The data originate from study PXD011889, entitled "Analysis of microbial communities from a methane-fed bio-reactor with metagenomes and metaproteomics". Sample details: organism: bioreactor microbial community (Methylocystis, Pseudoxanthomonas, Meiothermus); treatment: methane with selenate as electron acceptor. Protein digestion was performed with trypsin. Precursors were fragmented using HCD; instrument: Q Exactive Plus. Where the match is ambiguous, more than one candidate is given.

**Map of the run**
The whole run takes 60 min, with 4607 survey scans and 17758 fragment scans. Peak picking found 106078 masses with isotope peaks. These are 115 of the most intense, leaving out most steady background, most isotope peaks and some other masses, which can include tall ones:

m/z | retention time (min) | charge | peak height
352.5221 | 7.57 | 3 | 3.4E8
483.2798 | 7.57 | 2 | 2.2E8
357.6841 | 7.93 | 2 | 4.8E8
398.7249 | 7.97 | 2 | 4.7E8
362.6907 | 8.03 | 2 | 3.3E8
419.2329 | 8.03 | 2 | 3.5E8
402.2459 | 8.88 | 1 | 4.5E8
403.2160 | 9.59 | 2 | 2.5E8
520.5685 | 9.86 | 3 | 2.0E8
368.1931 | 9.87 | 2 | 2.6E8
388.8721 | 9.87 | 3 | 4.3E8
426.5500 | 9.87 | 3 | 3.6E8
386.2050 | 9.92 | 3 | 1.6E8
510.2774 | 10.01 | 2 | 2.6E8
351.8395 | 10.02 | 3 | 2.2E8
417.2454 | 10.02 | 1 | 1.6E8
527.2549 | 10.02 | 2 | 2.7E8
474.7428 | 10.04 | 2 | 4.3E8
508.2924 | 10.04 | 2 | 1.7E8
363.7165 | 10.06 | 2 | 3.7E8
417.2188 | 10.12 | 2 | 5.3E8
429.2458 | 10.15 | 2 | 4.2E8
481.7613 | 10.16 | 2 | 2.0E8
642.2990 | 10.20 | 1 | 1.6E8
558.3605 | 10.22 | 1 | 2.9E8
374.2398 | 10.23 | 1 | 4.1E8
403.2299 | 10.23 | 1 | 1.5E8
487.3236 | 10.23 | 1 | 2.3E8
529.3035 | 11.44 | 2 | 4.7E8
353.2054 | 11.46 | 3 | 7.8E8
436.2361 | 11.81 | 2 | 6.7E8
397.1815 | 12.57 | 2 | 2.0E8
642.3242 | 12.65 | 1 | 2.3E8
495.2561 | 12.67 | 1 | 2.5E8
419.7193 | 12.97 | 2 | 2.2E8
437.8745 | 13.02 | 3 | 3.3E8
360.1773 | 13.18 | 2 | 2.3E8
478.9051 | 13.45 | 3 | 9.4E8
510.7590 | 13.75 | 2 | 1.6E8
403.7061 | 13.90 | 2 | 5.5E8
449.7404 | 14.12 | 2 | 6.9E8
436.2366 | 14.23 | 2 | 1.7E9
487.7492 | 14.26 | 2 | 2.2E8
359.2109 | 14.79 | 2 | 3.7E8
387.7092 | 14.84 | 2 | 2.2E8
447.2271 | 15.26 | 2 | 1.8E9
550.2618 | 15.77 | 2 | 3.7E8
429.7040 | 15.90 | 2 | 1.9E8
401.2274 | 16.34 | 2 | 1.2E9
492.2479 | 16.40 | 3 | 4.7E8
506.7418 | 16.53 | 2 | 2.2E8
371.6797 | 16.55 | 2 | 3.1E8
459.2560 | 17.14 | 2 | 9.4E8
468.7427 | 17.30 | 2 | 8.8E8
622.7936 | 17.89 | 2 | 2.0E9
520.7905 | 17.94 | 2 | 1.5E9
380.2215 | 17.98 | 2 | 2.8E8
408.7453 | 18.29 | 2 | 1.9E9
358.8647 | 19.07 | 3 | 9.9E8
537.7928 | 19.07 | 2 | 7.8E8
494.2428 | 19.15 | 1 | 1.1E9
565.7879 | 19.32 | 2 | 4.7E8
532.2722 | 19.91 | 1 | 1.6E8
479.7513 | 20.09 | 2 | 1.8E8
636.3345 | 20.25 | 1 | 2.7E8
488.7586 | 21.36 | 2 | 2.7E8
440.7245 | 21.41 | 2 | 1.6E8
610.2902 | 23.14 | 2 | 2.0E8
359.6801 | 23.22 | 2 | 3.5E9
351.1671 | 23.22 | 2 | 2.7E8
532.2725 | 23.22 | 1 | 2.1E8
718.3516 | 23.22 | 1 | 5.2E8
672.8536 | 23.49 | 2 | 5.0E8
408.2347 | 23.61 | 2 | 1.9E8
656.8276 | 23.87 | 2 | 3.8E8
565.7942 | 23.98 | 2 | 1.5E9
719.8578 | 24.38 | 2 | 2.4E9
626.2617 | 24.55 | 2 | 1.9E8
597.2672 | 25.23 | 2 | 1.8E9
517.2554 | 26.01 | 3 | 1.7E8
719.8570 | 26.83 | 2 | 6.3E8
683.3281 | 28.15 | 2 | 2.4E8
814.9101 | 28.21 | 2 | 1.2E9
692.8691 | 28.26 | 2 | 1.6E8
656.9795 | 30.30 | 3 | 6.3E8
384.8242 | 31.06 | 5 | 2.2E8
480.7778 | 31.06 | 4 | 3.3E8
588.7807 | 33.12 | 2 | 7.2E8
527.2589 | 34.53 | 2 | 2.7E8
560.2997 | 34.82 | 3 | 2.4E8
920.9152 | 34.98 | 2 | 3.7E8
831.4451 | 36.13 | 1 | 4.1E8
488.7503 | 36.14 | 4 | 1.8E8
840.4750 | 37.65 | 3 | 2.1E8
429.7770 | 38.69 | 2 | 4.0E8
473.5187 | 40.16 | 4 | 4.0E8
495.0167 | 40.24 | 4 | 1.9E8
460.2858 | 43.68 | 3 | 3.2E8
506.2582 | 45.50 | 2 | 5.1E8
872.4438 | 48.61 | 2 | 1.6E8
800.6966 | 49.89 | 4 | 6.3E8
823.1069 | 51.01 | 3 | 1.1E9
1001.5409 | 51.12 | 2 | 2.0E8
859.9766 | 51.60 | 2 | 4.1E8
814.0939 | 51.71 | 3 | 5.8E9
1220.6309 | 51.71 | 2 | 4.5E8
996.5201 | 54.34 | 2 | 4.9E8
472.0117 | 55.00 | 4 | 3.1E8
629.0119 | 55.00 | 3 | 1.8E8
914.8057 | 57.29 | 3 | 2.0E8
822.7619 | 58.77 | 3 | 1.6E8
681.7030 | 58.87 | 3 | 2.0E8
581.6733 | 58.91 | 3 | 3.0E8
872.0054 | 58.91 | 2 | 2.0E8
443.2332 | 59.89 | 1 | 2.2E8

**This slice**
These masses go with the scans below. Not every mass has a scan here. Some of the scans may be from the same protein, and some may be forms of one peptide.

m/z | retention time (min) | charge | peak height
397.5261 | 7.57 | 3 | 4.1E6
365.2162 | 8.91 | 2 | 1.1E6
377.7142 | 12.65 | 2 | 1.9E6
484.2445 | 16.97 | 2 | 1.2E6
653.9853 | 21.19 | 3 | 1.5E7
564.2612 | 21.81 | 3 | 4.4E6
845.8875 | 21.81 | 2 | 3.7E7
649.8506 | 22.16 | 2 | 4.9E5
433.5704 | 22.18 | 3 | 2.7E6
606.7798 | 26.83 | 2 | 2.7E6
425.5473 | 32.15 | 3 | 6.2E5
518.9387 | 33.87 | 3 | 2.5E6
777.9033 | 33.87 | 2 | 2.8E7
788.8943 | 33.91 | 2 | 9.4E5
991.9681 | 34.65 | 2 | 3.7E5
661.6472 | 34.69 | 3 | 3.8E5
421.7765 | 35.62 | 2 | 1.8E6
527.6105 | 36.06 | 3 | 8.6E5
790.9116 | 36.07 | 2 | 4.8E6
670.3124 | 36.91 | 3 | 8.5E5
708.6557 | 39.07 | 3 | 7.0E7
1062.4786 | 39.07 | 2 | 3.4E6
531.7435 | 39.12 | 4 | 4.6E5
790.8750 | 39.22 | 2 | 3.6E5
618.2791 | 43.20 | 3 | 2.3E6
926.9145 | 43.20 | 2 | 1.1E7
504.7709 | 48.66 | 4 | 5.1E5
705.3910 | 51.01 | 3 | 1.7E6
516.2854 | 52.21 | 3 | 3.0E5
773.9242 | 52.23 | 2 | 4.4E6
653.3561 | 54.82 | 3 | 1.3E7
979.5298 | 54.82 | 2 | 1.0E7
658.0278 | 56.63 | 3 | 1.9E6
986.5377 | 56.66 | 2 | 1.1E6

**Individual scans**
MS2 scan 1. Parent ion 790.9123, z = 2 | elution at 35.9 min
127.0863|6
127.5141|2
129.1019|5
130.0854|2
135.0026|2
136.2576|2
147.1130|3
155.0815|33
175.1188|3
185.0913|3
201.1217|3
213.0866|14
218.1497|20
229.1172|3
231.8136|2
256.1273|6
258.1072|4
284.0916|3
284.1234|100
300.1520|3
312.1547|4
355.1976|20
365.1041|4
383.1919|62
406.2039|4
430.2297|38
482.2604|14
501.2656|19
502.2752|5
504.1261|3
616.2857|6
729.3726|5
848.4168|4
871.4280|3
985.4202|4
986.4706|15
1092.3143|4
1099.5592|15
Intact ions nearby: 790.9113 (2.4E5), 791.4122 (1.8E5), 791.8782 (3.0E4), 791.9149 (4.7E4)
Fragment annotation:
127.0863 a2
129.1019 y1-H2O
130.0854 y1-NH3
147.1130 y1
155.0815 b2
185.0913 internal-PD-CO
201.1217 y2-NH3
213.0866 internal-PD
218.1497 y2
229.1172 internal-EV
256.1273 a3
258.1072 internal-DAA
284.1234 b3
300.1520 internal-IDA
355.1976 a4
383.1919 b4
430.2297 y4
482.2604 b5
501.2656 y5
616.2857 y6
729.3726 y7
986.4706 y10
1099.5592 y11
Top candidate: [Delta:H(2)C(2)]-AGEVVIDAAIDAPDAK
P(correct): 90%
Other possibilities: none
Source protein: Copper chaperone PCu(A)C (LMG27198_18910, A0A9W6GU33, Methylocystis echinoides)

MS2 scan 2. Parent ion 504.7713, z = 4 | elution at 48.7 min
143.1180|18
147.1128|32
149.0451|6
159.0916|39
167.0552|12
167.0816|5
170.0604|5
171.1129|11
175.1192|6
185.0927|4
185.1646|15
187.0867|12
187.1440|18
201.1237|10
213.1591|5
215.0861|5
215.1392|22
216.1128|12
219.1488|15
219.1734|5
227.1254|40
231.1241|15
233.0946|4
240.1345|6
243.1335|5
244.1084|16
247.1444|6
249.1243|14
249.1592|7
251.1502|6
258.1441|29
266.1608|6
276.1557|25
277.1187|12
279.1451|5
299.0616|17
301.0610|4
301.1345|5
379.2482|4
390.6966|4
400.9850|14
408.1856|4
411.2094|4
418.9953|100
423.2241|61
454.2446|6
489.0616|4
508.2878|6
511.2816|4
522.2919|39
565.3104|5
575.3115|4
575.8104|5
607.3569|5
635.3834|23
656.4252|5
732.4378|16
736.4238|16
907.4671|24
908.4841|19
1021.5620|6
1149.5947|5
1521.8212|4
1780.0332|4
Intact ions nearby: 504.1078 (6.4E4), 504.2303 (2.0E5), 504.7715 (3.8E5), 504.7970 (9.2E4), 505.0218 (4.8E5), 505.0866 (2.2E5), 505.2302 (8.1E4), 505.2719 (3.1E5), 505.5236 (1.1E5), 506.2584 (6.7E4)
Fragment annotation:
147.1128 y1
159.0916 W immonium
258.1441 y2-H2O
266.1608 b2
276.1557 y2
379.2482 b3
423.2241 y3
454.2446 b8^2
508.2878 b4
522.2919 y4
575.3115 b10^2
575.8104 b10^2+i
607.3569 b5
736.4238 y6
1149.5947 b10
Top candidate: KHLEVGWGLEMTLVFEK
P(correct): 99%
Other possibilities: none
Source protein: Copper chaperone PCu(A)C (LMG27198_18910, A0A9W6GU33, Methylocystis echinoides)

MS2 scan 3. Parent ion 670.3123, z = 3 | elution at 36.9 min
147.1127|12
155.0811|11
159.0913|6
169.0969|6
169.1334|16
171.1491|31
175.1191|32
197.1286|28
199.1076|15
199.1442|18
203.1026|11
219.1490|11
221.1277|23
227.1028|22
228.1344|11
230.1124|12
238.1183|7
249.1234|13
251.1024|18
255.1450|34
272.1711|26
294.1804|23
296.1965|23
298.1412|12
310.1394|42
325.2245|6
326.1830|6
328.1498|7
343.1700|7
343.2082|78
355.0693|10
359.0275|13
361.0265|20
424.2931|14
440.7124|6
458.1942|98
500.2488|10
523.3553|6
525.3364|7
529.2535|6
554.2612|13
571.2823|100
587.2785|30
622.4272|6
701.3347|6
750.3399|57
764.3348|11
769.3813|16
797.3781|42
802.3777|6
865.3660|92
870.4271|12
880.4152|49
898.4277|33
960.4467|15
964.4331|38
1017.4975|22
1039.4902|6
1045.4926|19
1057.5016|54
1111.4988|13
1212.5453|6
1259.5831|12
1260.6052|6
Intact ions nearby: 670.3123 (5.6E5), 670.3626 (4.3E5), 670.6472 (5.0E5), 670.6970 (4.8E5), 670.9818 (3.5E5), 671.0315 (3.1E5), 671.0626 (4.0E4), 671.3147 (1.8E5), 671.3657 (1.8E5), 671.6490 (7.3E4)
Fragment annotation:
169.0969 internal-AP
175.1191 y1
199.1076 internal-PE-CO
221.1277 internal-TF-CO
227.1028 internal-PE
249.1234 internal-TF
255.1450 y2-NH3
272.1711 y2
310.1394 internal-PET-H2O
326.1830 y3-NH3
328.1498 internal-PET
343.1700 b3
343.2082 y3
440.7124 b8-H2O^2
458.1942 b4
554.2612 b5-NH3
571.2823 b5
587.2785 y5
750.3399 y6
769.3813 a7
797.3781 b7
865.3660 y7
870.4271 a8
880.4152 b8-H2O
898.4277 b8
964.4331 y8
1017.4975 a9
1045.4926 b9
1111.4988 y9
1212.5453 y10
1259.5831 b11
Top candidate: RDADLPETFVDYEDAPR
P(correct): 99%
Other possibilities: none
Source protein: Type 2A encapsulin shell protein SrpI-like domain-containing protein (LMG27198_24460, A0A9W6GV50, Methylocystis echinoides)

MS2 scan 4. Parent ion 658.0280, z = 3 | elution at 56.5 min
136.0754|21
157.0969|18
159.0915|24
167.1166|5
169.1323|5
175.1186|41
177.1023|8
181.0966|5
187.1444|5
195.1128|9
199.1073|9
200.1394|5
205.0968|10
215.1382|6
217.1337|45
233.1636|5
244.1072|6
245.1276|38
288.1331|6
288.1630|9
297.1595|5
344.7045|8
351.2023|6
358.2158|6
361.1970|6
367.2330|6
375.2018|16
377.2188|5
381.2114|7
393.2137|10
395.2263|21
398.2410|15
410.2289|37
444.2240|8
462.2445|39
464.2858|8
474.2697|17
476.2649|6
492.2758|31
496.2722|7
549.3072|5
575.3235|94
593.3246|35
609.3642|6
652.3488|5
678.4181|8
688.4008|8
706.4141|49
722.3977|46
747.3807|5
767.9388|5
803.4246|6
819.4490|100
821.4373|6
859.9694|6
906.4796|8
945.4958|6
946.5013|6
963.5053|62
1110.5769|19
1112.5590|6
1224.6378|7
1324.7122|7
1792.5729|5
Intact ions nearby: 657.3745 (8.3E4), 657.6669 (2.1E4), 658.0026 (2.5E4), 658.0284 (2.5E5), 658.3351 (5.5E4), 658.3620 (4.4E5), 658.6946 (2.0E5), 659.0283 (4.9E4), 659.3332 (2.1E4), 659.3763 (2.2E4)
Fragment annotation:
157.0969 b2
159.0915 W immonium
167.1166 internal-PP-CO
175.1186 y1
177.1023 internal-FG-CO
181.0966 internal-PT-H2O
187.1444 internal-TL-CO
195.1128 internal-PP
199.1073 internal-PT
205.0968 internal-FG
215.1382 internal-TL
217.1337 internal-PF-CO
245.1276 internal-PF
288.1331 internal-TW
351.2023 b4
361.1970 y2
393.2137 internal-PPPT
395.2263 internal-PPTV
410.2289 y6^2
462.2445 y3
496.2722 internal-PPTVT
549.3072 b6
575.3235 y4
593.3246 internal-PPPTVT
609.3642 internal-PPTVTL
652.3488 parent-NH3^3
722.3977 y5
819.4490 y6
859.9694 y15^2
906.4796 y7
945.4958 y8-H2O
946.5013 y8-H2O+i
963.5053 y8
1110.5769 y9
1324.7122 y11
Top candidate: GVPPPTVTLFGSPFITWR
P(correct): 99%
Other possibilities: none
Source protein: Type 2A encapsulin shell protein SrpI-like domain-containing protein (LMG27198_24460, A0A9W6GV50, Methylocystis echinoides)

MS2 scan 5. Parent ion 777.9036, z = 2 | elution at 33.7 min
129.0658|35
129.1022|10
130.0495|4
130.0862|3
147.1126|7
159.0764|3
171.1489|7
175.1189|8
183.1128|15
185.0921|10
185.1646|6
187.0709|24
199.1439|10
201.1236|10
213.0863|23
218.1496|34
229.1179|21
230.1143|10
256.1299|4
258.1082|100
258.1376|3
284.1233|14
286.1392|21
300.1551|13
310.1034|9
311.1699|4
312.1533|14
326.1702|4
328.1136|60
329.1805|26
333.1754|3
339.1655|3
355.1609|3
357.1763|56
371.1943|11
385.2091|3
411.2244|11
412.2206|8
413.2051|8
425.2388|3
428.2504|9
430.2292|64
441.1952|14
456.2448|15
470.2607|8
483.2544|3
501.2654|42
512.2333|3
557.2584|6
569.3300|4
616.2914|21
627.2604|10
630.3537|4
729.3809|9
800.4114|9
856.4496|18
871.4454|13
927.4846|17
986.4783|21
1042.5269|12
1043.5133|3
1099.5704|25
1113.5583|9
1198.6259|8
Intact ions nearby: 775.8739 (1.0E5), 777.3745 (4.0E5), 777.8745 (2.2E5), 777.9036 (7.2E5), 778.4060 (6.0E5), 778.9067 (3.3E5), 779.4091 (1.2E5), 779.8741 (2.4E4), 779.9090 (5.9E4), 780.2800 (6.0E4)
Relative to scan 1, this peptide measures about 26.02 Da lighter. Shared peaks include that scan's y1, y2, y4, y5, y6, y7, y10 and y11. Moved by the same mass: scan 1's b2 to 129.0658, b3 to 258.1082, b4 to 357.1763, b5 to 456.2448.
Fragment annotation:
129.0658 b2
129.1022 y1-H2O
130.0862 y1-NH3
147.1126 y1
159.0764 internal-GE-CO
171.1489 internal-VV-CO
185.0921 internal-PD-CO
187.0709 internal-GE
199.1439 internal-VV
201.1236 y2-NH3
213.0863 internal-PD
218.1496 y2
229.1179 internal-EV
230.1143 a3
258.1082 b3
284.1233 internal-DAP
286.1392 internal-GEV
300.1551 internal-IDA
329.1805 a4
333.1754 y3
339.1655 b4-H2O
355.1609 internal-APDA
357.1763 b4
371.1943 internal-IDAA
385.2091 internal-GEVV
412.2206 y4-H2O
413.2051 y4-NH3
428.2504 a5
430.2292 y4
456.2448 b5
483.2544 y5-H2O
501.2654 y5
569.3300 b6
616.2914 y6
729.3809 y7
800.4114 y8
871.4454 y9
986.4783 y10
1099.5704 y11
1198.6259 y12
Top candidate: AGEVVIDAAIDAPDAK
P(correct): 99%
Other possibilities: none
Source protein: Copper chaperone PCu(A)C (LMG27198_18910, A0A9W6GU33, Methylocystis echinoides)

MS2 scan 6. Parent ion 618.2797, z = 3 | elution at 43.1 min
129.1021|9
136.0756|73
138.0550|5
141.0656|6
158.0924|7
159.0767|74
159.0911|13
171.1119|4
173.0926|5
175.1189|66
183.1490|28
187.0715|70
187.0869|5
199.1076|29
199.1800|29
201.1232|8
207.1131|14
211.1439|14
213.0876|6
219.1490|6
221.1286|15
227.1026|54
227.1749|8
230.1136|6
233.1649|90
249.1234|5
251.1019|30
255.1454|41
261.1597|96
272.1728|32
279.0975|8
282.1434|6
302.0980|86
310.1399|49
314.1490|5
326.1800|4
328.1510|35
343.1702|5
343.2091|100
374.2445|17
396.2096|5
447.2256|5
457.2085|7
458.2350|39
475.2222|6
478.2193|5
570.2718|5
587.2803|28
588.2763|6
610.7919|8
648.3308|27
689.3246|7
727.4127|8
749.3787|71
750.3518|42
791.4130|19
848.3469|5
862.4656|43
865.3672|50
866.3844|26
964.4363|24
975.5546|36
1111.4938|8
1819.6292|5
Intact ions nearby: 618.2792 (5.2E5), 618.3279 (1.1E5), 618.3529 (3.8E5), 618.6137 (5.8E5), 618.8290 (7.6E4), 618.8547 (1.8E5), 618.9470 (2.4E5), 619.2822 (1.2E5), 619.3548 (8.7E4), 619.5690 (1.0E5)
Relative to scan 3, this peptide measures about 156.10 Da lighter. Recurring here: that scan's y1, y2, y3, y5, y7, y8 and y9. Shifted by that mass: that scan's b3 to 187.0715 (b2 here), b4 to 302.0980 (b3 here).
Fragment annotation:
136.0756 Y immonium
158.0924 y1-NH3
159.0767 a2
175.1189 y1
183.1490 internal-LP-CO
187.0715 b2
199.1076 internal-PE-CO
211.1439 internal-LP
221.1286 internal-TF-CO
227.1026 internal-PE
249.1234 internal-TF
251.1019 internal-DY-CO
255.1454 y2-NH3
272.1728 y2
279.0975 internal-DY
302.0980 b3
310.1399 internal-PET-H2O
326.1800 y3-NH3
328.1510 internal-PET
343.2091 y3
458.2350 y4
475.2222 internal-PETF
587.2803 y5
848.3469 y7-NH3
865.3672 y7
964.4363 y8
1111.4938 y9
Top candidate: DADLPETFVDYEDAPR
P(correct): 99%
Other possibilities: none
Source protein: Type 2A encapsulin shell protein SrpI-like domain-containing protein (LMG27198_24460, A0A9W6GV50, Methylocystis echinoides)

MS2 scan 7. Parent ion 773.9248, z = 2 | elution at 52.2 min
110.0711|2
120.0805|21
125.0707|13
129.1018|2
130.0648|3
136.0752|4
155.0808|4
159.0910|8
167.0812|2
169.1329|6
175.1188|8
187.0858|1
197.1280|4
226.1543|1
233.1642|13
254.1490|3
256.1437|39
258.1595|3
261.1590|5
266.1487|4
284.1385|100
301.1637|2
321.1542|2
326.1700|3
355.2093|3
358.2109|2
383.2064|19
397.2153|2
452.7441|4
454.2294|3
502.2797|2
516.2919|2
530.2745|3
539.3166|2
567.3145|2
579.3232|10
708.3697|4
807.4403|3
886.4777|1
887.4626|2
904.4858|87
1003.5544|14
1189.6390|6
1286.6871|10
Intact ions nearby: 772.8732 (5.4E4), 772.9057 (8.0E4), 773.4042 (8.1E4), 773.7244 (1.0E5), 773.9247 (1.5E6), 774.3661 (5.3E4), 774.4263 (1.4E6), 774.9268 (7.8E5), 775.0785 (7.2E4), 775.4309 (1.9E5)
Fragment annotation:
120.0805 F immonium
136.0752 Y immonium
159.0910 W immonium
169.1329 internal-VP-CO
175.1188 y1
197.1280 internal-VP
233.1642 a2
256.1437 internal-PW-CO
261.1590 b2
284.1385 internal-PW
321.1542 y2-NH3
326.1700 internal-PVE
358.2109 b3
383.2064 internal-PWV
452.7441 y8^2
454.2294 internal-PVEAG
502.2797 y9^2
567.3145 internal-PVEAGI
579.3232 y5
708.3697 y6
807.4403 y7
886.4777 y8-H2O
887.4626 y8-NH3
904.4858 y8
1003.5544 y9
1189.6390 y10
1286.6871 y11
Top candidate: FLPWVPVEAGIYR
P(correct): 99%
Other possibilities: none
Source protein: Type 2A encapsulin shell protein SrpI-like domain-containing protein (LMG27198_24460, A0A9W6GV50, Methylocystis echinoides)

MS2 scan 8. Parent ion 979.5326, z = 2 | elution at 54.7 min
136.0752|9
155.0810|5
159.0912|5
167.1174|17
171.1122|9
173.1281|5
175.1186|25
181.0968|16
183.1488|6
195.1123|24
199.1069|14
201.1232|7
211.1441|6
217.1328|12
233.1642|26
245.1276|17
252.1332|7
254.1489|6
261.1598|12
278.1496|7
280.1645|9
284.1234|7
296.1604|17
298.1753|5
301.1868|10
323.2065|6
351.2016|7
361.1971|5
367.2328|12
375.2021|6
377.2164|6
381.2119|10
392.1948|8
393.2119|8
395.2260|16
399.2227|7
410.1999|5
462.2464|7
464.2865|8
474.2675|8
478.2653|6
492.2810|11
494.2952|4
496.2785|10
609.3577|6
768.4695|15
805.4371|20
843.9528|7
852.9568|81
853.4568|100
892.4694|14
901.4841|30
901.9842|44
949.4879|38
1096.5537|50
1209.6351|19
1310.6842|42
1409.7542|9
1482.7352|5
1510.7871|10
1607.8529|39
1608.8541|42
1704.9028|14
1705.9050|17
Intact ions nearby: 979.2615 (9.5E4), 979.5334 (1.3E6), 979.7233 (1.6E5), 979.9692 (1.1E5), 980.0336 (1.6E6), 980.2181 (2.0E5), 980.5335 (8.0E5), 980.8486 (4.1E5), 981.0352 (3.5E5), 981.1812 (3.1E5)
Fragment annotation:
159.0912 W immonium
167.1174 internal-PP-CO
171.1122 internal-PT-CO
173.1281 internal-TV-CO
175.1186 y1
181.0968 internal-PT-H2O
195.1123 internal-PP
199.1069 internal-PT
201.1232 internal-TV
217.1328 internal-PF-CO
233.1642 internal-LF-CO
245.1276 internal-PF
254.1489 b3
261.1598 internal-LF
278.1496 internal-PPT-H2O
280.1645 internal-PTV-H2O
296.1604 internal-PPT
298.1753 internal-PTV
323.2065 a4
351.2016 b4
361.1971 y2
393.2119 internal-PPPT
395.2260 internal-PPTV
399.2227 internal-PTVT
462.2464 y3
492.2810 internal-PPPTV
496.2785 internal-PPTVT
609.3577 internal-PPTVTL
805.4371 y6
843.9528 y15-H2O^2
852.9568 y15^2
853.4568 y15^2+i
892.4694 y7
901.4841 y16^2
901.9842 y16^2+i
949.4879 y8
1096.5537 y9
1209.6351 y10
1310.6842 y11
1409.7542 y12
1510.7871 y13
1607.8529 y14
1608.8541 y14+i
1704.9028 y15
1705.9050 y15+i
Top candidate: GVPPPTVTLFGSPFVTWR
P(correct): 99%
Other possibilities: none
Source protein: a variant or close relative of Type 2A encapsulin shell protein SrpI-like domain-containing protein (LMG27198_24460, A0A9W6GV50, Methylocystis echinoides)

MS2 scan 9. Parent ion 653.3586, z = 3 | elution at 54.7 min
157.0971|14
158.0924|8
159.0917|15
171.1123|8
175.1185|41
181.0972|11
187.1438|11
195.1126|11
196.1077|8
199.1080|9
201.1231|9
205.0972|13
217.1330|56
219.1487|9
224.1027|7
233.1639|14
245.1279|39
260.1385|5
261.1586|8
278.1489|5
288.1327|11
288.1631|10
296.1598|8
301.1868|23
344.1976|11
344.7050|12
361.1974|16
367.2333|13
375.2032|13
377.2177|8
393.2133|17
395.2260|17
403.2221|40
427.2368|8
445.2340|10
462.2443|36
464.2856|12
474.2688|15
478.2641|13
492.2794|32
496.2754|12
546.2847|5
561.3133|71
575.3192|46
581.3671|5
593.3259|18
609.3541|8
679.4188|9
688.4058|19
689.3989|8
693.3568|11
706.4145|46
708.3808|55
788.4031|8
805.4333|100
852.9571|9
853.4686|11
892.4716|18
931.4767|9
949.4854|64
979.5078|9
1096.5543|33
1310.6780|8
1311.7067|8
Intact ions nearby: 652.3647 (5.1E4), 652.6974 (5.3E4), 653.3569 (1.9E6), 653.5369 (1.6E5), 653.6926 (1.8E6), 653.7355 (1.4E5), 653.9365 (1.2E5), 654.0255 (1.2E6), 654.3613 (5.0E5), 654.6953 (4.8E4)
The same neutral mass as scan 8, in a different charge state and at about the same time. The peaks in common include that scan's y2, y3, y6, y7, y8, y9, y11 and y15^2.
Fragment annotation:
157.0971 b2
158.0924 y1-NH3
159.0917 W immonium
171.1123 internal-PT-CO
175.1185 y1
181.0972 internal-PT-H2O
195.1126 internal-PP
199.1080 internal-PT
201.1231 internal-TV
205.0972 internal-FG
217.1330 internal-PF-CO
233.1639 internal-LF-CO
245.1279 internal-PF
260.1385 internal-TW-CO
261.1586 internal-LF
278.1489 internal-PPT-H2O
288.1327 internal-TW
296.1598 internal-PPT
344.1976 internal-PFV
361.1974 y2
393.2133 internal-PPPT
395.2260 internal-PPTV
403.2221 y6^2
462.2443 y3
492.2794 internal-PPPTV
496.2754 internal-PPTVT
561.3133 y4
593.3259 internal-PPPTVT
708.3808 y5
788.4031 y6-NH3
805.4333 y6
852.9571 y15^2
892.4716 y7
931.4767 y8-H2O
949.4854 y8
1096.5543 y9
1310.6780 y11
Top candidate: GVPPPTVTLFGSPFVTWR
P(correct): 99%
Other possibilities: none
Source protein: a variant or close relative of Type 2A encapsulin shell protein SrpI-like domain-containing protein (LMG27198_24460, A0A9W6GV50, Methylocystis echinoides)

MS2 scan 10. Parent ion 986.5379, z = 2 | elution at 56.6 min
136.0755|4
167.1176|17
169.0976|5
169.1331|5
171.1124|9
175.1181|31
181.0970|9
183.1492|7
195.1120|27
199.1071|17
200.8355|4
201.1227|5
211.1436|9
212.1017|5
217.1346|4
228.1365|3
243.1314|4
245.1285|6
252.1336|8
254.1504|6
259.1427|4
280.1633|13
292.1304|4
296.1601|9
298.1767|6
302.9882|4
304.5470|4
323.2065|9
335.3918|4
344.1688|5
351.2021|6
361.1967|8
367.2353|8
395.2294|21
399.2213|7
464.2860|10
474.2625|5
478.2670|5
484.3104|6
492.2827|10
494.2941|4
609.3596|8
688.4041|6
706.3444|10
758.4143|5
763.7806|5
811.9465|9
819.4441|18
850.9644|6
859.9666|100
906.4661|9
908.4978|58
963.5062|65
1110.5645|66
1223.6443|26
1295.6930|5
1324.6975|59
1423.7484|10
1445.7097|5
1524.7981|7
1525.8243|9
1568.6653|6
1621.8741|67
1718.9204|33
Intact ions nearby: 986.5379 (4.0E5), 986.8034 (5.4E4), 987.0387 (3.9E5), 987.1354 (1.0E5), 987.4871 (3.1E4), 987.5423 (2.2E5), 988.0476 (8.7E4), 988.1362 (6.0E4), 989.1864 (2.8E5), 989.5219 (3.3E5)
The same neutral mass as scan 4, in a different charge state and at about the same time. Shared peaks include that scan's y1, y2, y6, y7, y8, y9, y11 and y15^2.
Fragment annotation:
167.1176 internal-PP-CO
171.1124 internal-PT-CO
175.1181 y1
181.0970 internal-PT-H2O
195.1120 internal-PP
199.1071 internal-PT
201.1227 internal-TV
217.1346 internal-PF-CO
245.1285 internal-PF
254.1504 b3
280.1633 internal-PTV-H2O
292.1304 internal-FGS
296.1601 internal-PPT
298.1767 internal-PTV
323.2065 a4
344.1688 y2-NH3
351.2021 b4
361.1967 y2
395.2294 internal-PPTV
399.2213 internal-PTVT
492.2827 internal-PPPTV
609.3596 internal-PPTVTL
819.4441 y6
850.9644 y15-H2O^2
859.9666 y15^2
906.4661 y7
908.4978 y16^2
963.5062 y8
1110.5645 y9
1223.6443 y10
1324.6975 y11
1423.7484 y12
1524.7981 y13
1621.8741 y14
1718.9204 y15
Top candidate: GVPPPTVTLFGSPFITWR
P(correct): 99%
Other possibilities: none
Source protein: Type 2A encapsulin shell protein SrpI-like domain-containing protein (LMG27198_24460, A0A9W6GV50, Methylocystis echinoides)

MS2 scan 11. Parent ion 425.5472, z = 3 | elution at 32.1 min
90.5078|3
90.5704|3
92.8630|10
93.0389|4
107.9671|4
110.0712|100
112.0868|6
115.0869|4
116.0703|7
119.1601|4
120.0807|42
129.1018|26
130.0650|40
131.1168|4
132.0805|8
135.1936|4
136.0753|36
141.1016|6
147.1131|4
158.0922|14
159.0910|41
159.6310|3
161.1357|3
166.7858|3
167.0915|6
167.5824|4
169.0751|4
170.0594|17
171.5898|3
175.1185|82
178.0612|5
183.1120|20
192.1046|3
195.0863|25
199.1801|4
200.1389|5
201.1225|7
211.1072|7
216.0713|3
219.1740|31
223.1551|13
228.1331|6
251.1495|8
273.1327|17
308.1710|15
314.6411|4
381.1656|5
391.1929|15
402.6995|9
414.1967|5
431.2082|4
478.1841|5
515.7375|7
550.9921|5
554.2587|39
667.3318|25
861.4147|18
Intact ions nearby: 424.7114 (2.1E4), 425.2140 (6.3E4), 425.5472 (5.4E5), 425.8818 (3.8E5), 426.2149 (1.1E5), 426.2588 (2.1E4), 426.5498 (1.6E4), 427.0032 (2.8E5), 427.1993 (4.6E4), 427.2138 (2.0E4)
Fragment annotation:
110.0712 H immonium
112.0868 R-NH3 immonium
136.0753 Y immonium
158.0922 y1-NH3
159.0910 W immonium
167.0915 internal-GH-CO
175.1185 y1
195.0863 internal-GH
200.1389 a2
211.1072 b2-NH3
223.1551 internal-HL-CO
228.1331 b2
251.1495 internal-HL
308.1710 internal-GHL
381.1656 internal-WGH
391.1929 y3
402.6995 y6^2
431.2082 y7^2
515.7375 y8-NH3^2
554.2587 y4
667.3318 y5
861.4147 y7
Top candidate: LNWGHLYTDR
P(correct): 99%
Other possibilities: none
Source protein: Outer membrane beta-barrel protein (F7D13_14785, A0ABX6EMC8, Methylocystis rosea)

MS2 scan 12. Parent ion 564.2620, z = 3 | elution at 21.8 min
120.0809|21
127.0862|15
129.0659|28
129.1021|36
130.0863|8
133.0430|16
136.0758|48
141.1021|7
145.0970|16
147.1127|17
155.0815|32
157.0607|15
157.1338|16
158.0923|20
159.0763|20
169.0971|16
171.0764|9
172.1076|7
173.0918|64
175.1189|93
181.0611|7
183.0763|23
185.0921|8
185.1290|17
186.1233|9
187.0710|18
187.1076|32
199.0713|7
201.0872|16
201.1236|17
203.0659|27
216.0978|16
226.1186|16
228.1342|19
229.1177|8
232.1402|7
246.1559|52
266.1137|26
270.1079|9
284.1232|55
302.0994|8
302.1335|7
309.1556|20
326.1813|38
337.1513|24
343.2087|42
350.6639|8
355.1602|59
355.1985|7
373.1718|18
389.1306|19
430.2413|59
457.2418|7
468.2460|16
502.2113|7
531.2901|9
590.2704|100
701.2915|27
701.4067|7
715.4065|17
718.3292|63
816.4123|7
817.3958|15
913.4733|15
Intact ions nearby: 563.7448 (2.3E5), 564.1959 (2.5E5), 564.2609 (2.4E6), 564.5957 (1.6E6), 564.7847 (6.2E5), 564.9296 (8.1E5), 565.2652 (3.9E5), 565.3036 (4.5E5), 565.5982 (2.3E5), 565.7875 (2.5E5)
Fragment annotation:
133.0430 C(cam) immonium
141.1021 internal-PA-CO
157.1338 internal-AL-CO
158.0923 y1-NH3
159.0763 internal-DA-CO
169.0971 internal-PA
172.1076 y3^2
173.0918 a2
175.1189 y1
183.0763 b2-H2O
185.0921 internal-SP
185.1290 internal-AL
187.0710 internal-DA
201.0872 b2
201.1236 internal-LS
203.0659 internal-SD
228.1342 internal-VQ
246.1559 y2
284.1232 b3-H2O
302.0994 internal-DAD
302.1335 b3
326.1813 y3-NH3
343.2087 y3
350.6639 y6-H2O^2
355.1602 b4-H2O
373.1718 b4
389.1306 internal-SDAD
430.2413 y4
468.2460 b5-H2O
590.2704 y5
718.3292 y6
817.3958 y7
Top candidate: EATALSDADVQC[Carbamidomethyl]SPAR
P(correct): 99%
Other possibilities: none
Source protein: a variant or close relative of Type 2A encapsulin shell protein SrpI-like domain-containing protein (LMG27198_24460, A0A9W6GV50, Methylocystis echinoides)

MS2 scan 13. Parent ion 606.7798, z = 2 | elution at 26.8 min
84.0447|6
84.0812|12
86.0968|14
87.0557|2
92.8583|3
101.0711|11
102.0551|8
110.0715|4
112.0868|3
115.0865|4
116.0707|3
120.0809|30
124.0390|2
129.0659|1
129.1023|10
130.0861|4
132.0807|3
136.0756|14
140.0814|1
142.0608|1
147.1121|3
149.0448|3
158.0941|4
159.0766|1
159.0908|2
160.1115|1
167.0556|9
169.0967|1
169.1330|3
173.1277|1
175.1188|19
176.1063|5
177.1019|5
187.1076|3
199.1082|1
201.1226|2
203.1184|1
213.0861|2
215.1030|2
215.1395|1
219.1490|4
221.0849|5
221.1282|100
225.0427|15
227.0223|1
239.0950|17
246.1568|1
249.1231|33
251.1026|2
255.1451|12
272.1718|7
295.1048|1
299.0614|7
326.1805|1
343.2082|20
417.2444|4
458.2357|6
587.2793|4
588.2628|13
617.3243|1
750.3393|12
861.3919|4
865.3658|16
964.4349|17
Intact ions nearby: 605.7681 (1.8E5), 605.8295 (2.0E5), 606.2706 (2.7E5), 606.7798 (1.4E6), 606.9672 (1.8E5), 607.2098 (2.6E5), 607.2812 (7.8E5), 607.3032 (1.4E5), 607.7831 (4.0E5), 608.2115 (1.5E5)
Against scan 6, the neutral mass is about 640.27 Da lighter. Shared peaks include that scan's y1, y2, y3, y4, y5, y7 and y8.
Fragment annotation:
84.0447 E-H2O immonium
102.0551 E immonium
112.0868 R-NH3 immonium
120.0809 F immonium
136.0756 Y immonium
158.0941 y1-NH3
169.0967 internal-AP
175.1188 y1
187.1076 internal-VD-CO
215.1030 internal-VD
221.1282 a2
249.1231 b2
255.1451 y2-NH3
272.1718 y2
326.1805 y3-NH3
343.2082 y3
458.2357 y4
587.2793 y5
750.3393 y6
865.3658 y7
964.4349 y8
Top candidate: TFVDYEDAPR
P(correct): 99%
Other possibilities: none
Source protein: Type 2A encapsulin shell protein SrpI-like domain-containing protein (LMG27198_24460, A0A9W6GV50, Methylocystis echinoides)

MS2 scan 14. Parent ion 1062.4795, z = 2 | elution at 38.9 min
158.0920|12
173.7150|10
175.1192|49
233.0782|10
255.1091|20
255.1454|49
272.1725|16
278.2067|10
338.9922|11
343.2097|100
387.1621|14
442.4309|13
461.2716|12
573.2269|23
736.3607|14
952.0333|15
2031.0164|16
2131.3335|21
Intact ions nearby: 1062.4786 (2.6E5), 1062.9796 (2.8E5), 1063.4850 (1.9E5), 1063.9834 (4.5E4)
Against scan 3, this peptide measures about 115.03 Da heavier. Shared peaks include that scan's y1, y2 and y3. Moved by the same mass: scan 3's b4 to 573.2269 (b5 here).
Fragment annotation:
158.0920 y1-NH3
175.1192 y1
255.1091 b2-NH3
255.1454 y2-NH3
272.1725 y2
343.2097 y3
387.1621 b3
573.2269 b5
Top candidate: DRDADLPETFVDYEDAPR
P(correct): 90%
Other possibilities: none
Source protein: Type 2A encapsulin shell protein SrpI-like domain-containing protein (LMG27198_24460, A0A9W6GV50, Methylocystis echinoides)

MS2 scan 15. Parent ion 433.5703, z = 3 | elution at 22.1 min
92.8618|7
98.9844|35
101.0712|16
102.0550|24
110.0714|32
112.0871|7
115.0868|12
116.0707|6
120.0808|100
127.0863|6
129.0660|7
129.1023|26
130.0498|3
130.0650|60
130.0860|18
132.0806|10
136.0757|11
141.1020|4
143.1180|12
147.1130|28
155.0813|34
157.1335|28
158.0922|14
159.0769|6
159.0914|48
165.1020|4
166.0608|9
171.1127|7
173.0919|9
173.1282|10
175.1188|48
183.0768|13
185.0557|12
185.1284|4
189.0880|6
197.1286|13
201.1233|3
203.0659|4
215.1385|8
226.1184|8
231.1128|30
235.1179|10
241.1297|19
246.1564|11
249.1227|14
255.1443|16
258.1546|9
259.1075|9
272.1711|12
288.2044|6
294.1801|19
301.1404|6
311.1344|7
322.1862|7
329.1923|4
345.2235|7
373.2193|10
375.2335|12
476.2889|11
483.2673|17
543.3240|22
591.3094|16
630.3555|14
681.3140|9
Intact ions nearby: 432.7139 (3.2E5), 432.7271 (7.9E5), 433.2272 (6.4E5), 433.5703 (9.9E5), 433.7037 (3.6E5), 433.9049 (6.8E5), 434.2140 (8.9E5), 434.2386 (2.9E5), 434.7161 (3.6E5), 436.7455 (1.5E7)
Fragment annotation:
101.0712 Q immonium
112.0871 R-NH3 immonium
158.0922 y1-NH3
159.0914 W immonium
175.1188 y1
241.1297 b2-NH3
255.1443 y2-NH3
258.1546 b2
272.1711 y2
373.2193 y3
483.2673 b4
543.3240 y5
630.3555 y6
Top candidate: TRPQWSGITPR
P(correct): 99%
Other possibilities: none
Source protein: Type 2A encapsulin shell protein SrpI-like domain-containing protein (LMG27198_24460, A0A9W6GV50, Methylocystis echinoides)

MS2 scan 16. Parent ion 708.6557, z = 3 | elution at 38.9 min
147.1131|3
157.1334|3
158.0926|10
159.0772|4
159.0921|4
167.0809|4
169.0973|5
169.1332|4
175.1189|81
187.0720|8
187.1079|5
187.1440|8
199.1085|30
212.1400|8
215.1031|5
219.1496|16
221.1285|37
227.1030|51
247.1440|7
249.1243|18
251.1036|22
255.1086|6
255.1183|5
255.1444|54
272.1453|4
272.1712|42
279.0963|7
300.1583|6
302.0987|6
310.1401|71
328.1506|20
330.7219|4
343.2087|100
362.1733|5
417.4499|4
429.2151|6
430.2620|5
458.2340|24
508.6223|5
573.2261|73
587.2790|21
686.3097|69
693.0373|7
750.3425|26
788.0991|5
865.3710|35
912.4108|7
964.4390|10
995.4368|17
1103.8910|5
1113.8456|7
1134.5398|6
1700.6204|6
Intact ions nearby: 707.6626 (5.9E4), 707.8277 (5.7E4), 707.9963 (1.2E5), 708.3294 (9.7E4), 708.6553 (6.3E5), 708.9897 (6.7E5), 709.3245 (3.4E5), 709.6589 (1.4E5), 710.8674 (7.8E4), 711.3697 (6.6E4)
The same neutral mass as scan 14, at another charge and at about the same time. The peaks in common include that scan's b5, y1, y2 and y3.
Fragment annotation:
158.0926 y1-NH3
159.0772 internal-DA-CO
169.0973 internal-AP
175.1189 y1
187.0720 internal-DA
187.1079 internal-VD-CO
199.1085 internal-PE-CO
215.1031 internal-VD
219.1496 internal-FV-CO
221.1285 internal-TF-CO
227.1030 internal-PE
247.1440 internal-FV
249.1243 internal-TF
251.1036 internal-DY-CO
255.1086 b2-NH3
255.1444 y2-NH3
272.1712 y2
279.0963 internal-DY
302.0987 internal-DAD
310.1401 internal-PET-H2O
328.1506 internal-PET
343.2087 y3
362.1733 internal-FVD
458.2340 y4
573.2261 b5
587.2790 y5
686.3097 b6
750.3425 y6
865.3710 y7
912.4108 b8
964.4390 y8
995.4368 b9-H2O
Top candidate: DRDADLPETFVDYEDAPR
P(correct): 99%
Other possibilities: none
Source protein: Type 2A encapsulin shell protein SrpI-like domain-containing protein (LMG27198_24460, A0A9W6GV50, Methylocystis echinoides)

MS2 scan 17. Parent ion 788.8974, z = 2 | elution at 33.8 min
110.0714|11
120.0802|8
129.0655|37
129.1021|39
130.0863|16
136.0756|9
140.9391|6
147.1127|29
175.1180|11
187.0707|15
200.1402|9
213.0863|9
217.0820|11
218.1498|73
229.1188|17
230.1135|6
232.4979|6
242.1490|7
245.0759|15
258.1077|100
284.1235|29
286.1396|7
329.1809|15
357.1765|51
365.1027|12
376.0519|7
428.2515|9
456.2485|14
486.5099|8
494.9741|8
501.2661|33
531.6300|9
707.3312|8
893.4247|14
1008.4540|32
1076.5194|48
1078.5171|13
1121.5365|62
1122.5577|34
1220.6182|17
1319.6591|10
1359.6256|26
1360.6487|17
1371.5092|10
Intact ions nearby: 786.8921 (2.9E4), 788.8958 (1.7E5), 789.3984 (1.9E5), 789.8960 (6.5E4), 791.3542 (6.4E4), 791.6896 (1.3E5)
Against scan 5, this peptide measures about 21.99 Da heavier. The peaks in common include scan 5's b2, b3, b4, b5, y1, y2 and y5. Moved by the same mass: that scan's y9 to 893.4247, y10 to 1008.4540, y11 to 1121.5365, y12 to 1220.6182.
Fragment annotation:
129.0655 b2
129.1021 y1-H2O
130.0863 y1-NH3
147.1127 y1
187.0707 internal-GE
200.1402 y2-H2O
213.0863 internal-PD
218.1498 y2
229.1188 internal-EV
230.1135 a3
258.1077 b3
284.1235 internal-APD
286.1396 internal-GEV
329.1809 a4
357.1765 b4
428.2515 a5
456.2485 b5
501.2661 y5
893.4247 y9
1008.4540 y10
1076.5194 b11
1121.5365 y11
1220.6182 y12
1319.6591 y13
1359.6256 b14
Top candidate: AGEVVIDAAIDAPDAK with a sodium ion in place of a proton (+21.982 Da) (unlocalised)
P(correct): 90%
Other possibilities: none
Source protein: Copper chaperone PCu(A)C (LMG27198_18910, A0A9W6GU33, Methylocystis echinoides)

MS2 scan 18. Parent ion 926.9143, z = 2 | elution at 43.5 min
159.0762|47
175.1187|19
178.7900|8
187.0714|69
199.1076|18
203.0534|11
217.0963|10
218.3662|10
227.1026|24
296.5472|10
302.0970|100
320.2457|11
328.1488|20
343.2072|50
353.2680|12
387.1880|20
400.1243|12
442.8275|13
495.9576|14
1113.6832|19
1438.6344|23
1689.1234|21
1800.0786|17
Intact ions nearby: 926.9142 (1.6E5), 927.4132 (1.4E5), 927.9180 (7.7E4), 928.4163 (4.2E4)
Same neutral mass as scan 6, in a different charge state and at about the same time. Recurring here: that scan's b2, b3, y1 and y3.
Fragment annotation:
159.0762 a2
175.1187 y1
187.0714 b2
199.1076 internal-PE-CO
227.1026 internal-PE
302.0970 b3
328.1488 internal-PET
343.2072 y3
1438.6344 y12
Top candidate: DADLPETFVDYEDAPR
P(correct): 90%
Other possibilities: none
Source protein: Type 2A encapsulin shell protein SrpI-like domain-containing protein (LMG27198_24460, A0A9W6GV50, Methylocystis echinoides)

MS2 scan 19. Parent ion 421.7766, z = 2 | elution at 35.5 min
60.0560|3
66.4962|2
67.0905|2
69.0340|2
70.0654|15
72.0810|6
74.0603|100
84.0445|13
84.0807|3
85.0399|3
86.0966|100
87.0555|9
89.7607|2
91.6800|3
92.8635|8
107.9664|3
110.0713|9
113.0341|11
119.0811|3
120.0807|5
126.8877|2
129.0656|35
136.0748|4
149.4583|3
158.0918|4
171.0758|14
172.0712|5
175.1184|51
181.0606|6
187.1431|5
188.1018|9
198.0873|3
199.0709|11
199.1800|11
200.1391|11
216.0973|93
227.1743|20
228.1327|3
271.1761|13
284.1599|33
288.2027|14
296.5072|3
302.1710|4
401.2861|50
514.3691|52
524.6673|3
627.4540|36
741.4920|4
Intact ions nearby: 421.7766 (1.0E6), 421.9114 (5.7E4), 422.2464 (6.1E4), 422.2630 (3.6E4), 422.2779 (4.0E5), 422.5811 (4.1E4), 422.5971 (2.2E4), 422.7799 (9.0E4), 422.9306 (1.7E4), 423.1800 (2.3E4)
Fragment annotation:
74.0603 a1
86.0966 L/I immonium
87.0555 N immonium
158.0918 y1-NH3
175.1184 y1
188.1018 a2
198.0873 b2-H2O
199.0709 b2-NH3
199.1800 internal-IL-CO
200.1391 internal-NI-CO
216.0973 b2
227.1743 internal-IL
228.1327 internal-NI
271.1761 y2-NH3
288.2027 y2
401.2861 y3
514.3691 y4
627.4540 y5
741.4920 y6
Top candidate: TNILLLR
P(correct): 99%
Other possibilities: none
Source protein: Type 2A encapsulin shell protein SrpI-like domain-containing protein (LMG27198_24460, A0A9W6GV50, Methylocystis echinoides)

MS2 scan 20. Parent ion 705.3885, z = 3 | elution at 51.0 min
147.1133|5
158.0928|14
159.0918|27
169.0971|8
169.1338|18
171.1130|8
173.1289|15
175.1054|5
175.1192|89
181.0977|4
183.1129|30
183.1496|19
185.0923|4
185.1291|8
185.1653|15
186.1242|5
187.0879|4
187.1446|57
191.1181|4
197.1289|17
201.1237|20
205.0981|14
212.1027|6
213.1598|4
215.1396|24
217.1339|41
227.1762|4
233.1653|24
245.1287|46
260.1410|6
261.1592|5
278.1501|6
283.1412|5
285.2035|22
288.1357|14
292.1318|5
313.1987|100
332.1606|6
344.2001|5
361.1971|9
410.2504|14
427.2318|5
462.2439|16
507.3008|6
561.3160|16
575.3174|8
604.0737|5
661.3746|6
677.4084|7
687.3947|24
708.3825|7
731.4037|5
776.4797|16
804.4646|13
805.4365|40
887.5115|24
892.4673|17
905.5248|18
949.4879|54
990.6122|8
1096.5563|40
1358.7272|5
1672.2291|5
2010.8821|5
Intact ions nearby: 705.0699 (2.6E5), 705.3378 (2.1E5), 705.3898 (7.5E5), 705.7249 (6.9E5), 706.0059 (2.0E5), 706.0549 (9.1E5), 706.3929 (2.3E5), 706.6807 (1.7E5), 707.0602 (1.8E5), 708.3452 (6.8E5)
Against scan 9, this peptide measures about 156.09 Da heavier. Recurring here: scan 9's y2, y3, y4, y5, y6, y7, y8 and y9.
Fragment annotation:
158.0928 y1-NH3
159.0918 W immonium
169.1338 internal-VP-CO
173.1289 internal-TV-CO
175.1192 y1
183.1129 internal-TV-H2O
185.0923 internal-SP
187.1446 internal-TL-CO
197.1289 internal-VP
201.1237 internal-TV
205.0981 internal-FG
215.1396 internal-TL
217.1339 internal-PF-CO
233.1653 internal-LF-CO
245.1287 internal-PF
260.1410 internal-TW-CO
261.1592 internal-LF
285.2035 a3
288.1357 internal-TW
313.1987 b3
332.1606 internal-SPF
344.2001 b7-H2O^2
361.1971 y2
410.2504 b4
462.2439 y3
507.3008 b5
561.3160 y4
687.3947 b7-H2O
708.3825 y5
776.4797 a8
804.4646 b8
805.4365 y6
887.5115 b9-H2O
892.4673 y7
905.5248 b9
949.4879 y8
1096.5563 y9
Top candidate: RGVPPPTVTLFGSPFVTWR
P(correct): 99%
Other possibilities: none
Source protein: a variant or close relative of Type 2A encapsulin shell protein SrpI-like domain-containing protein (LMG27198_24460, A0A9W6GV50, Methylocystis echinoides)

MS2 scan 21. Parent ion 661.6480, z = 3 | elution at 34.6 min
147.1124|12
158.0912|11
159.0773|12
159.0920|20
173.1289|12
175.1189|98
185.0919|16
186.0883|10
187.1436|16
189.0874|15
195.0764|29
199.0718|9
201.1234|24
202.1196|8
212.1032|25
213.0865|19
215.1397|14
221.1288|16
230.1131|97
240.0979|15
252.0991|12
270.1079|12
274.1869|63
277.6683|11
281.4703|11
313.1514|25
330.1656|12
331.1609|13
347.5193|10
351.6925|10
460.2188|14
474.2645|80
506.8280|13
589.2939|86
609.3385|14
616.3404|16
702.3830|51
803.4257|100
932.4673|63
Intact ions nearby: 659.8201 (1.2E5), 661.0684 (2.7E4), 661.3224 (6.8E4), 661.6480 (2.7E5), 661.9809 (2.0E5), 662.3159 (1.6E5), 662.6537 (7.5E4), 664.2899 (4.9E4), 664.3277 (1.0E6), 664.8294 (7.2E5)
Fragment annotation:
158.0912 y1-NH3
175.1189 y1
187.1436 internal-TI-CO
202.1196 y3^2
212.1032 b2-H2O
213.0865 b2-NH3
215.1397 internal-TI
230.1131 b2
274.1869 y2
313.1514 b3-H2O
330.1656 internal-TID
331.1609 b3
351.6925 y6^2
460.2188 b4-H2O
474.2645 y4
589.2939 y5
702.3830 y6
803.4257 y7
932.4673 y8
Top candidate: TQTFSEQTQETIDAEVR
P(correct): 99%
Other possibilities: none
Source protein: ATP-dependent zinc metalloprotease FtsH (ftsH, A0A3G8M756, Methylocystis rosea)

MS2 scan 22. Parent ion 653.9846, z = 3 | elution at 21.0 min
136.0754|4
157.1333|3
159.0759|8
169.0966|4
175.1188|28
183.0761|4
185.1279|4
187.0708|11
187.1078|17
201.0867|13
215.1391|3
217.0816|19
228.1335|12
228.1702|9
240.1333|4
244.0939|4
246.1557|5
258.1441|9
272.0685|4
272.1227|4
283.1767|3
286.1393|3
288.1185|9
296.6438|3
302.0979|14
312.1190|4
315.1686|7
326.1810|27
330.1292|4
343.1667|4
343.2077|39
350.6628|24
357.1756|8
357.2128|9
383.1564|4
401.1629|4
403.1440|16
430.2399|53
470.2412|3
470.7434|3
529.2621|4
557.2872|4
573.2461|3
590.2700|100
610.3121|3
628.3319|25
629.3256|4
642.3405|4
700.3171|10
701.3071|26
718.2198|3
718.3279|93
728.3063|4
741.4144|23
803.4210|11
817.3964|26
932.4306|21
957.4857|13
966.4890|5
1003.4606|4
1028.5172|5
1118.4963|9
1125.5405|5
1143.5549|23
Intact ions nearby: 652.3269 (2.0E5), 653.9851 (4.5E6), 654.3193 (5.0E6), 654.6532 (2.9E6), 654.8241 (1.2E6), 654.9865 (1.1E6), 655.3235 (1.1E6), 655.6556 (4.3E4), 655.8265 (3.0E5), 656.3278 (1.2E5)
Fragment annotation: none
Top candidate: no reliable match

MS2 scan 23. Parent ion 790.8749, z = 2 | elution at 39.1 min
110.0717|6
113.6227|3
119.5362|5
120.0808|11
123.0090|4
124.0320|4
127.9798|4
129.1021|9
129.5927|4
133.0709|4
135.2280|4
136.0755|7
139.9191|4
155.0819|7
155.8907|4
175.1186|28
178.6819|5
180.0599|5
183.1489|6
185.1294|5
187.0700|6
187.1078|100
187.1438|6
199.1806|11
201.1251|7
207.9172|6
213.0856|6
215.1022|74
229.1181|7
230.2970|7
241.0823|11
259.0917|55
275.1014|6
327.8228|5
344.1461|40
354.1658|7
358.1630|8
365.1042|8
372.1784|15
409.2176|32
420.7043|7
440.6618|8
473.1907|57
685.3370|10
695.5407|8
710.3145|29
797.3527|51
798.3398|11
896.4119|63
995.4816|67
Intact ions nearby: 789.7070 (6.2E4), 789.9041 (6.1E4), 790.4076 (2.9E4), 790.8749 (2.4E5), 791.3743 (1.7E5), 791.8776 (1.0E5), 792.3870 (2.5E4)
Fragment annotation: none
Top candidate: unknown

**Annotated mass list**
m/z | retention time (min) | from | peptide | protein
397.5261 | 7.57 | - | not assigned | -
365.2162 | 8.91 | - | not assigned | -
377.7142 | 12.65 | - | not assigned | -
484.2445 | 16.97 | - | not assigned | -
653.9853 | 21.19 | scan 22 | not assigned | -
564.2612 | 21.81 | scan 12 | EATALSDADVQC[Carbamidomethyl]SPAR | a variant or close relative of Type 2A encapsulin shell protein SrpI-like domain-containing protein (A0A9W6GV50)
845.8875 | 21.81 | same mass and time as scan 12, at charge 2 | EATALSDADVQC[Carbamidomethyl]SPAR | a variant or close relative of Type 2A encapsulin shell protein SrpI-like domain-containing protein (A0A9W6GV50)
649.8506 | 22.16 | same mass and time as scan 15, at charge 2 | TRPQWSGITPR | Type 2A encapsulin shell protein SrpI-like domain-containing protein (A0A9W6GV50)
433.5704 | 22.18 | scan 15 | TRPQWSGITPR | Type 2A encapsulin shell protein SrpI-like domain-containing protein (A0A9W6GV50)
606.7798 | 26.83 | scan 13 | TFVDYEDAPR | Type 2A encapsulin shell protein SrpI-like domain-containing protein (A0A9W6GV50)
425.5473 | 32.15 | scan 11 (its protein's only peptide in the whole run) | LNWGHLYTDR | Outer membrane beta-barrel protein (A0ABX6EMC8) (rests on one peptide)
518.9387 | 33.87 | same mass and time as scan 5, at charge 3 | AGEVVIDAAIDAPDAK | Copper chaperone PCu(A)C (A0A9W6GU33)
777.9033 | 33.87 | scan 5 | AGEVVIDAAIDAPDAK | Copper chaperone PCu(A)C (A0A9W6GU33)
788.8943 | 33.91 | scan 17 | AGEVVIDAAIDAPDAK + a sodium ion in place of a proton (+21.982 Da) (site open) | Copper chaperone PCu(A)C (A0A9W6GU33)
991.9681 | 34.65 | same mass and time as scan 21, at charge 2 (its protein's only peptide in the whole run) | TQTFSEQTQETIDAEVR | ftsH (rests on one peptide)
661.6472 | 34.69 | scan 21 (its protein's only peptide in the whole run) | TQTFSEQTQETIDAEVR | ftsH (rests on one peptide)
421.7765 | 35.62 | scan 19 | TNILLLR | Type 2A encapsulin shell protein SrpI-like domain-containing protein (A0A9W6GV50)
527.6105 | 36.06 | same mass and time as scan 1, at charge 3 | [Delta:H(2)C(2)]-AGEVVIDAAIDAPDAK | Copper chaperone PCu(A)C (A0A9W6GU33)
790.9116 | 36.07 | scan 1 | [Delta:H(2)C(2)]-AGEVVIDAAIDAPDAK | Copper chaperone PCu(A)C (A0A9W6GU33)
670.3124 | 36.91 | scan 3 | RDADLPETFVDYEDAPR | Type 2A encapsulin shell protein SrpI-like domain-containing protein (A0A9W6GV50)
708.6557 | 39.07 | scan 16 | DRDADLPETFVDYEDAPR | Type 2A encapsulin shell protein SrpI-like domain-containing protein (A0A9W6GV50)
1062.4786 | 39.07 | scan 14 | DRDADLPETFVDYEDAPR | Type 2A encapsulin shell protein SrpI-like domain-containing protein (A0A9W6GV50)
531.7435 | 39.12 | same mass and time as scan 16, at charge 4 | DRDADLPETFVDYEDAPR | Type 2A encapsulin shell protein SrpI-like domain-containing protein (A0A9W6GV50)
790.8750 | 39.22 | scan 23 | not assigned | -
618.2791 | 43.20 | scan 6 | DADLPETFVDYEDAPR | Type 2A encapsulin shell protein SrpI-like domain-containing protein (A0A9W6GV50)
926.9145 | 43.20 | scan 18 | DADLPETFVDYEDAPR | Type 2A encapsulin shell protein SrpI-like domain-containing protein (A0A9W6GV50)
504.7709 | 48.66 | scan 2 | KHLEVGWGLEMTLVFEK | Copper chaperone PCu(A)C (A0A9W6GU33)
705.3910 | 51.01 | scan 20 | RGVPPPTVTLFGSPFVTWR | a variant or close relative of Type 2A encapsulin shell protein SrpI-like domain-containing protein (A0A9W6GV50)
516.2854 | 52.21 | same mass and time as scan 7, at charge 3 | FLPWVPVEAGIYR | Type 2A encapsulin shell protein SrpI-like domain-containing protein (A0A9W6GV50)
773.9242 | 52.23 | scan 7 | FLPWVPVEAGIYR | Type 2A encapsulin shell protein SrpI-like domain-containing protein (A0A9W6GV50)
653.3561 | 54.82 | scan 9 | GVPPPTVTLFGSPFVTWR | a variant or close relative of Type 2A encapsulin shell protein SrpI-like domain-containing protein (A0A9W6GV50)
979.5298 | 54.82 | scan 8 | GVPPPTVTLFGSPFVTWR | a variant or close relative of Type 2A encapsulin shell protein SrpI-like domain-containing protein (A0A9W6GV50)
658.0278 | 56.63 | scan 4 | GVPPPTVTLFGSPFITWR | Type 2A encapsulin shell protein SrpI-like domain-containing protein (A0A9W6GV50)
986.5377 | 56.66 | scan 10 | GVPPPTVTLFGSPFITWR | Type 2A encapsulin shell protein SrpI-like domain-containing protein (A0A9W6GV50)

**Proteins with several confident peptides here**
- Scans 1, 2, 5 and 17: 2 peptides of Copper chaperone PCu(A)C (LMG27198_18910, A0A9W6GU33, Methylocystis echinoides). These scans cover residues 121-153 of its 202 residues.
- Scans 3, 4, 6, 7, 8, 9, 10, 12, 13, 14, 15, 16, 18, 19 and 20: 11 peptides of Type 2A encapsulin shell protein SrpI-like domain-containing protein (LMG27198_24460, A0A9W6GV50, Methylocystis echinoides) or of its close relatives.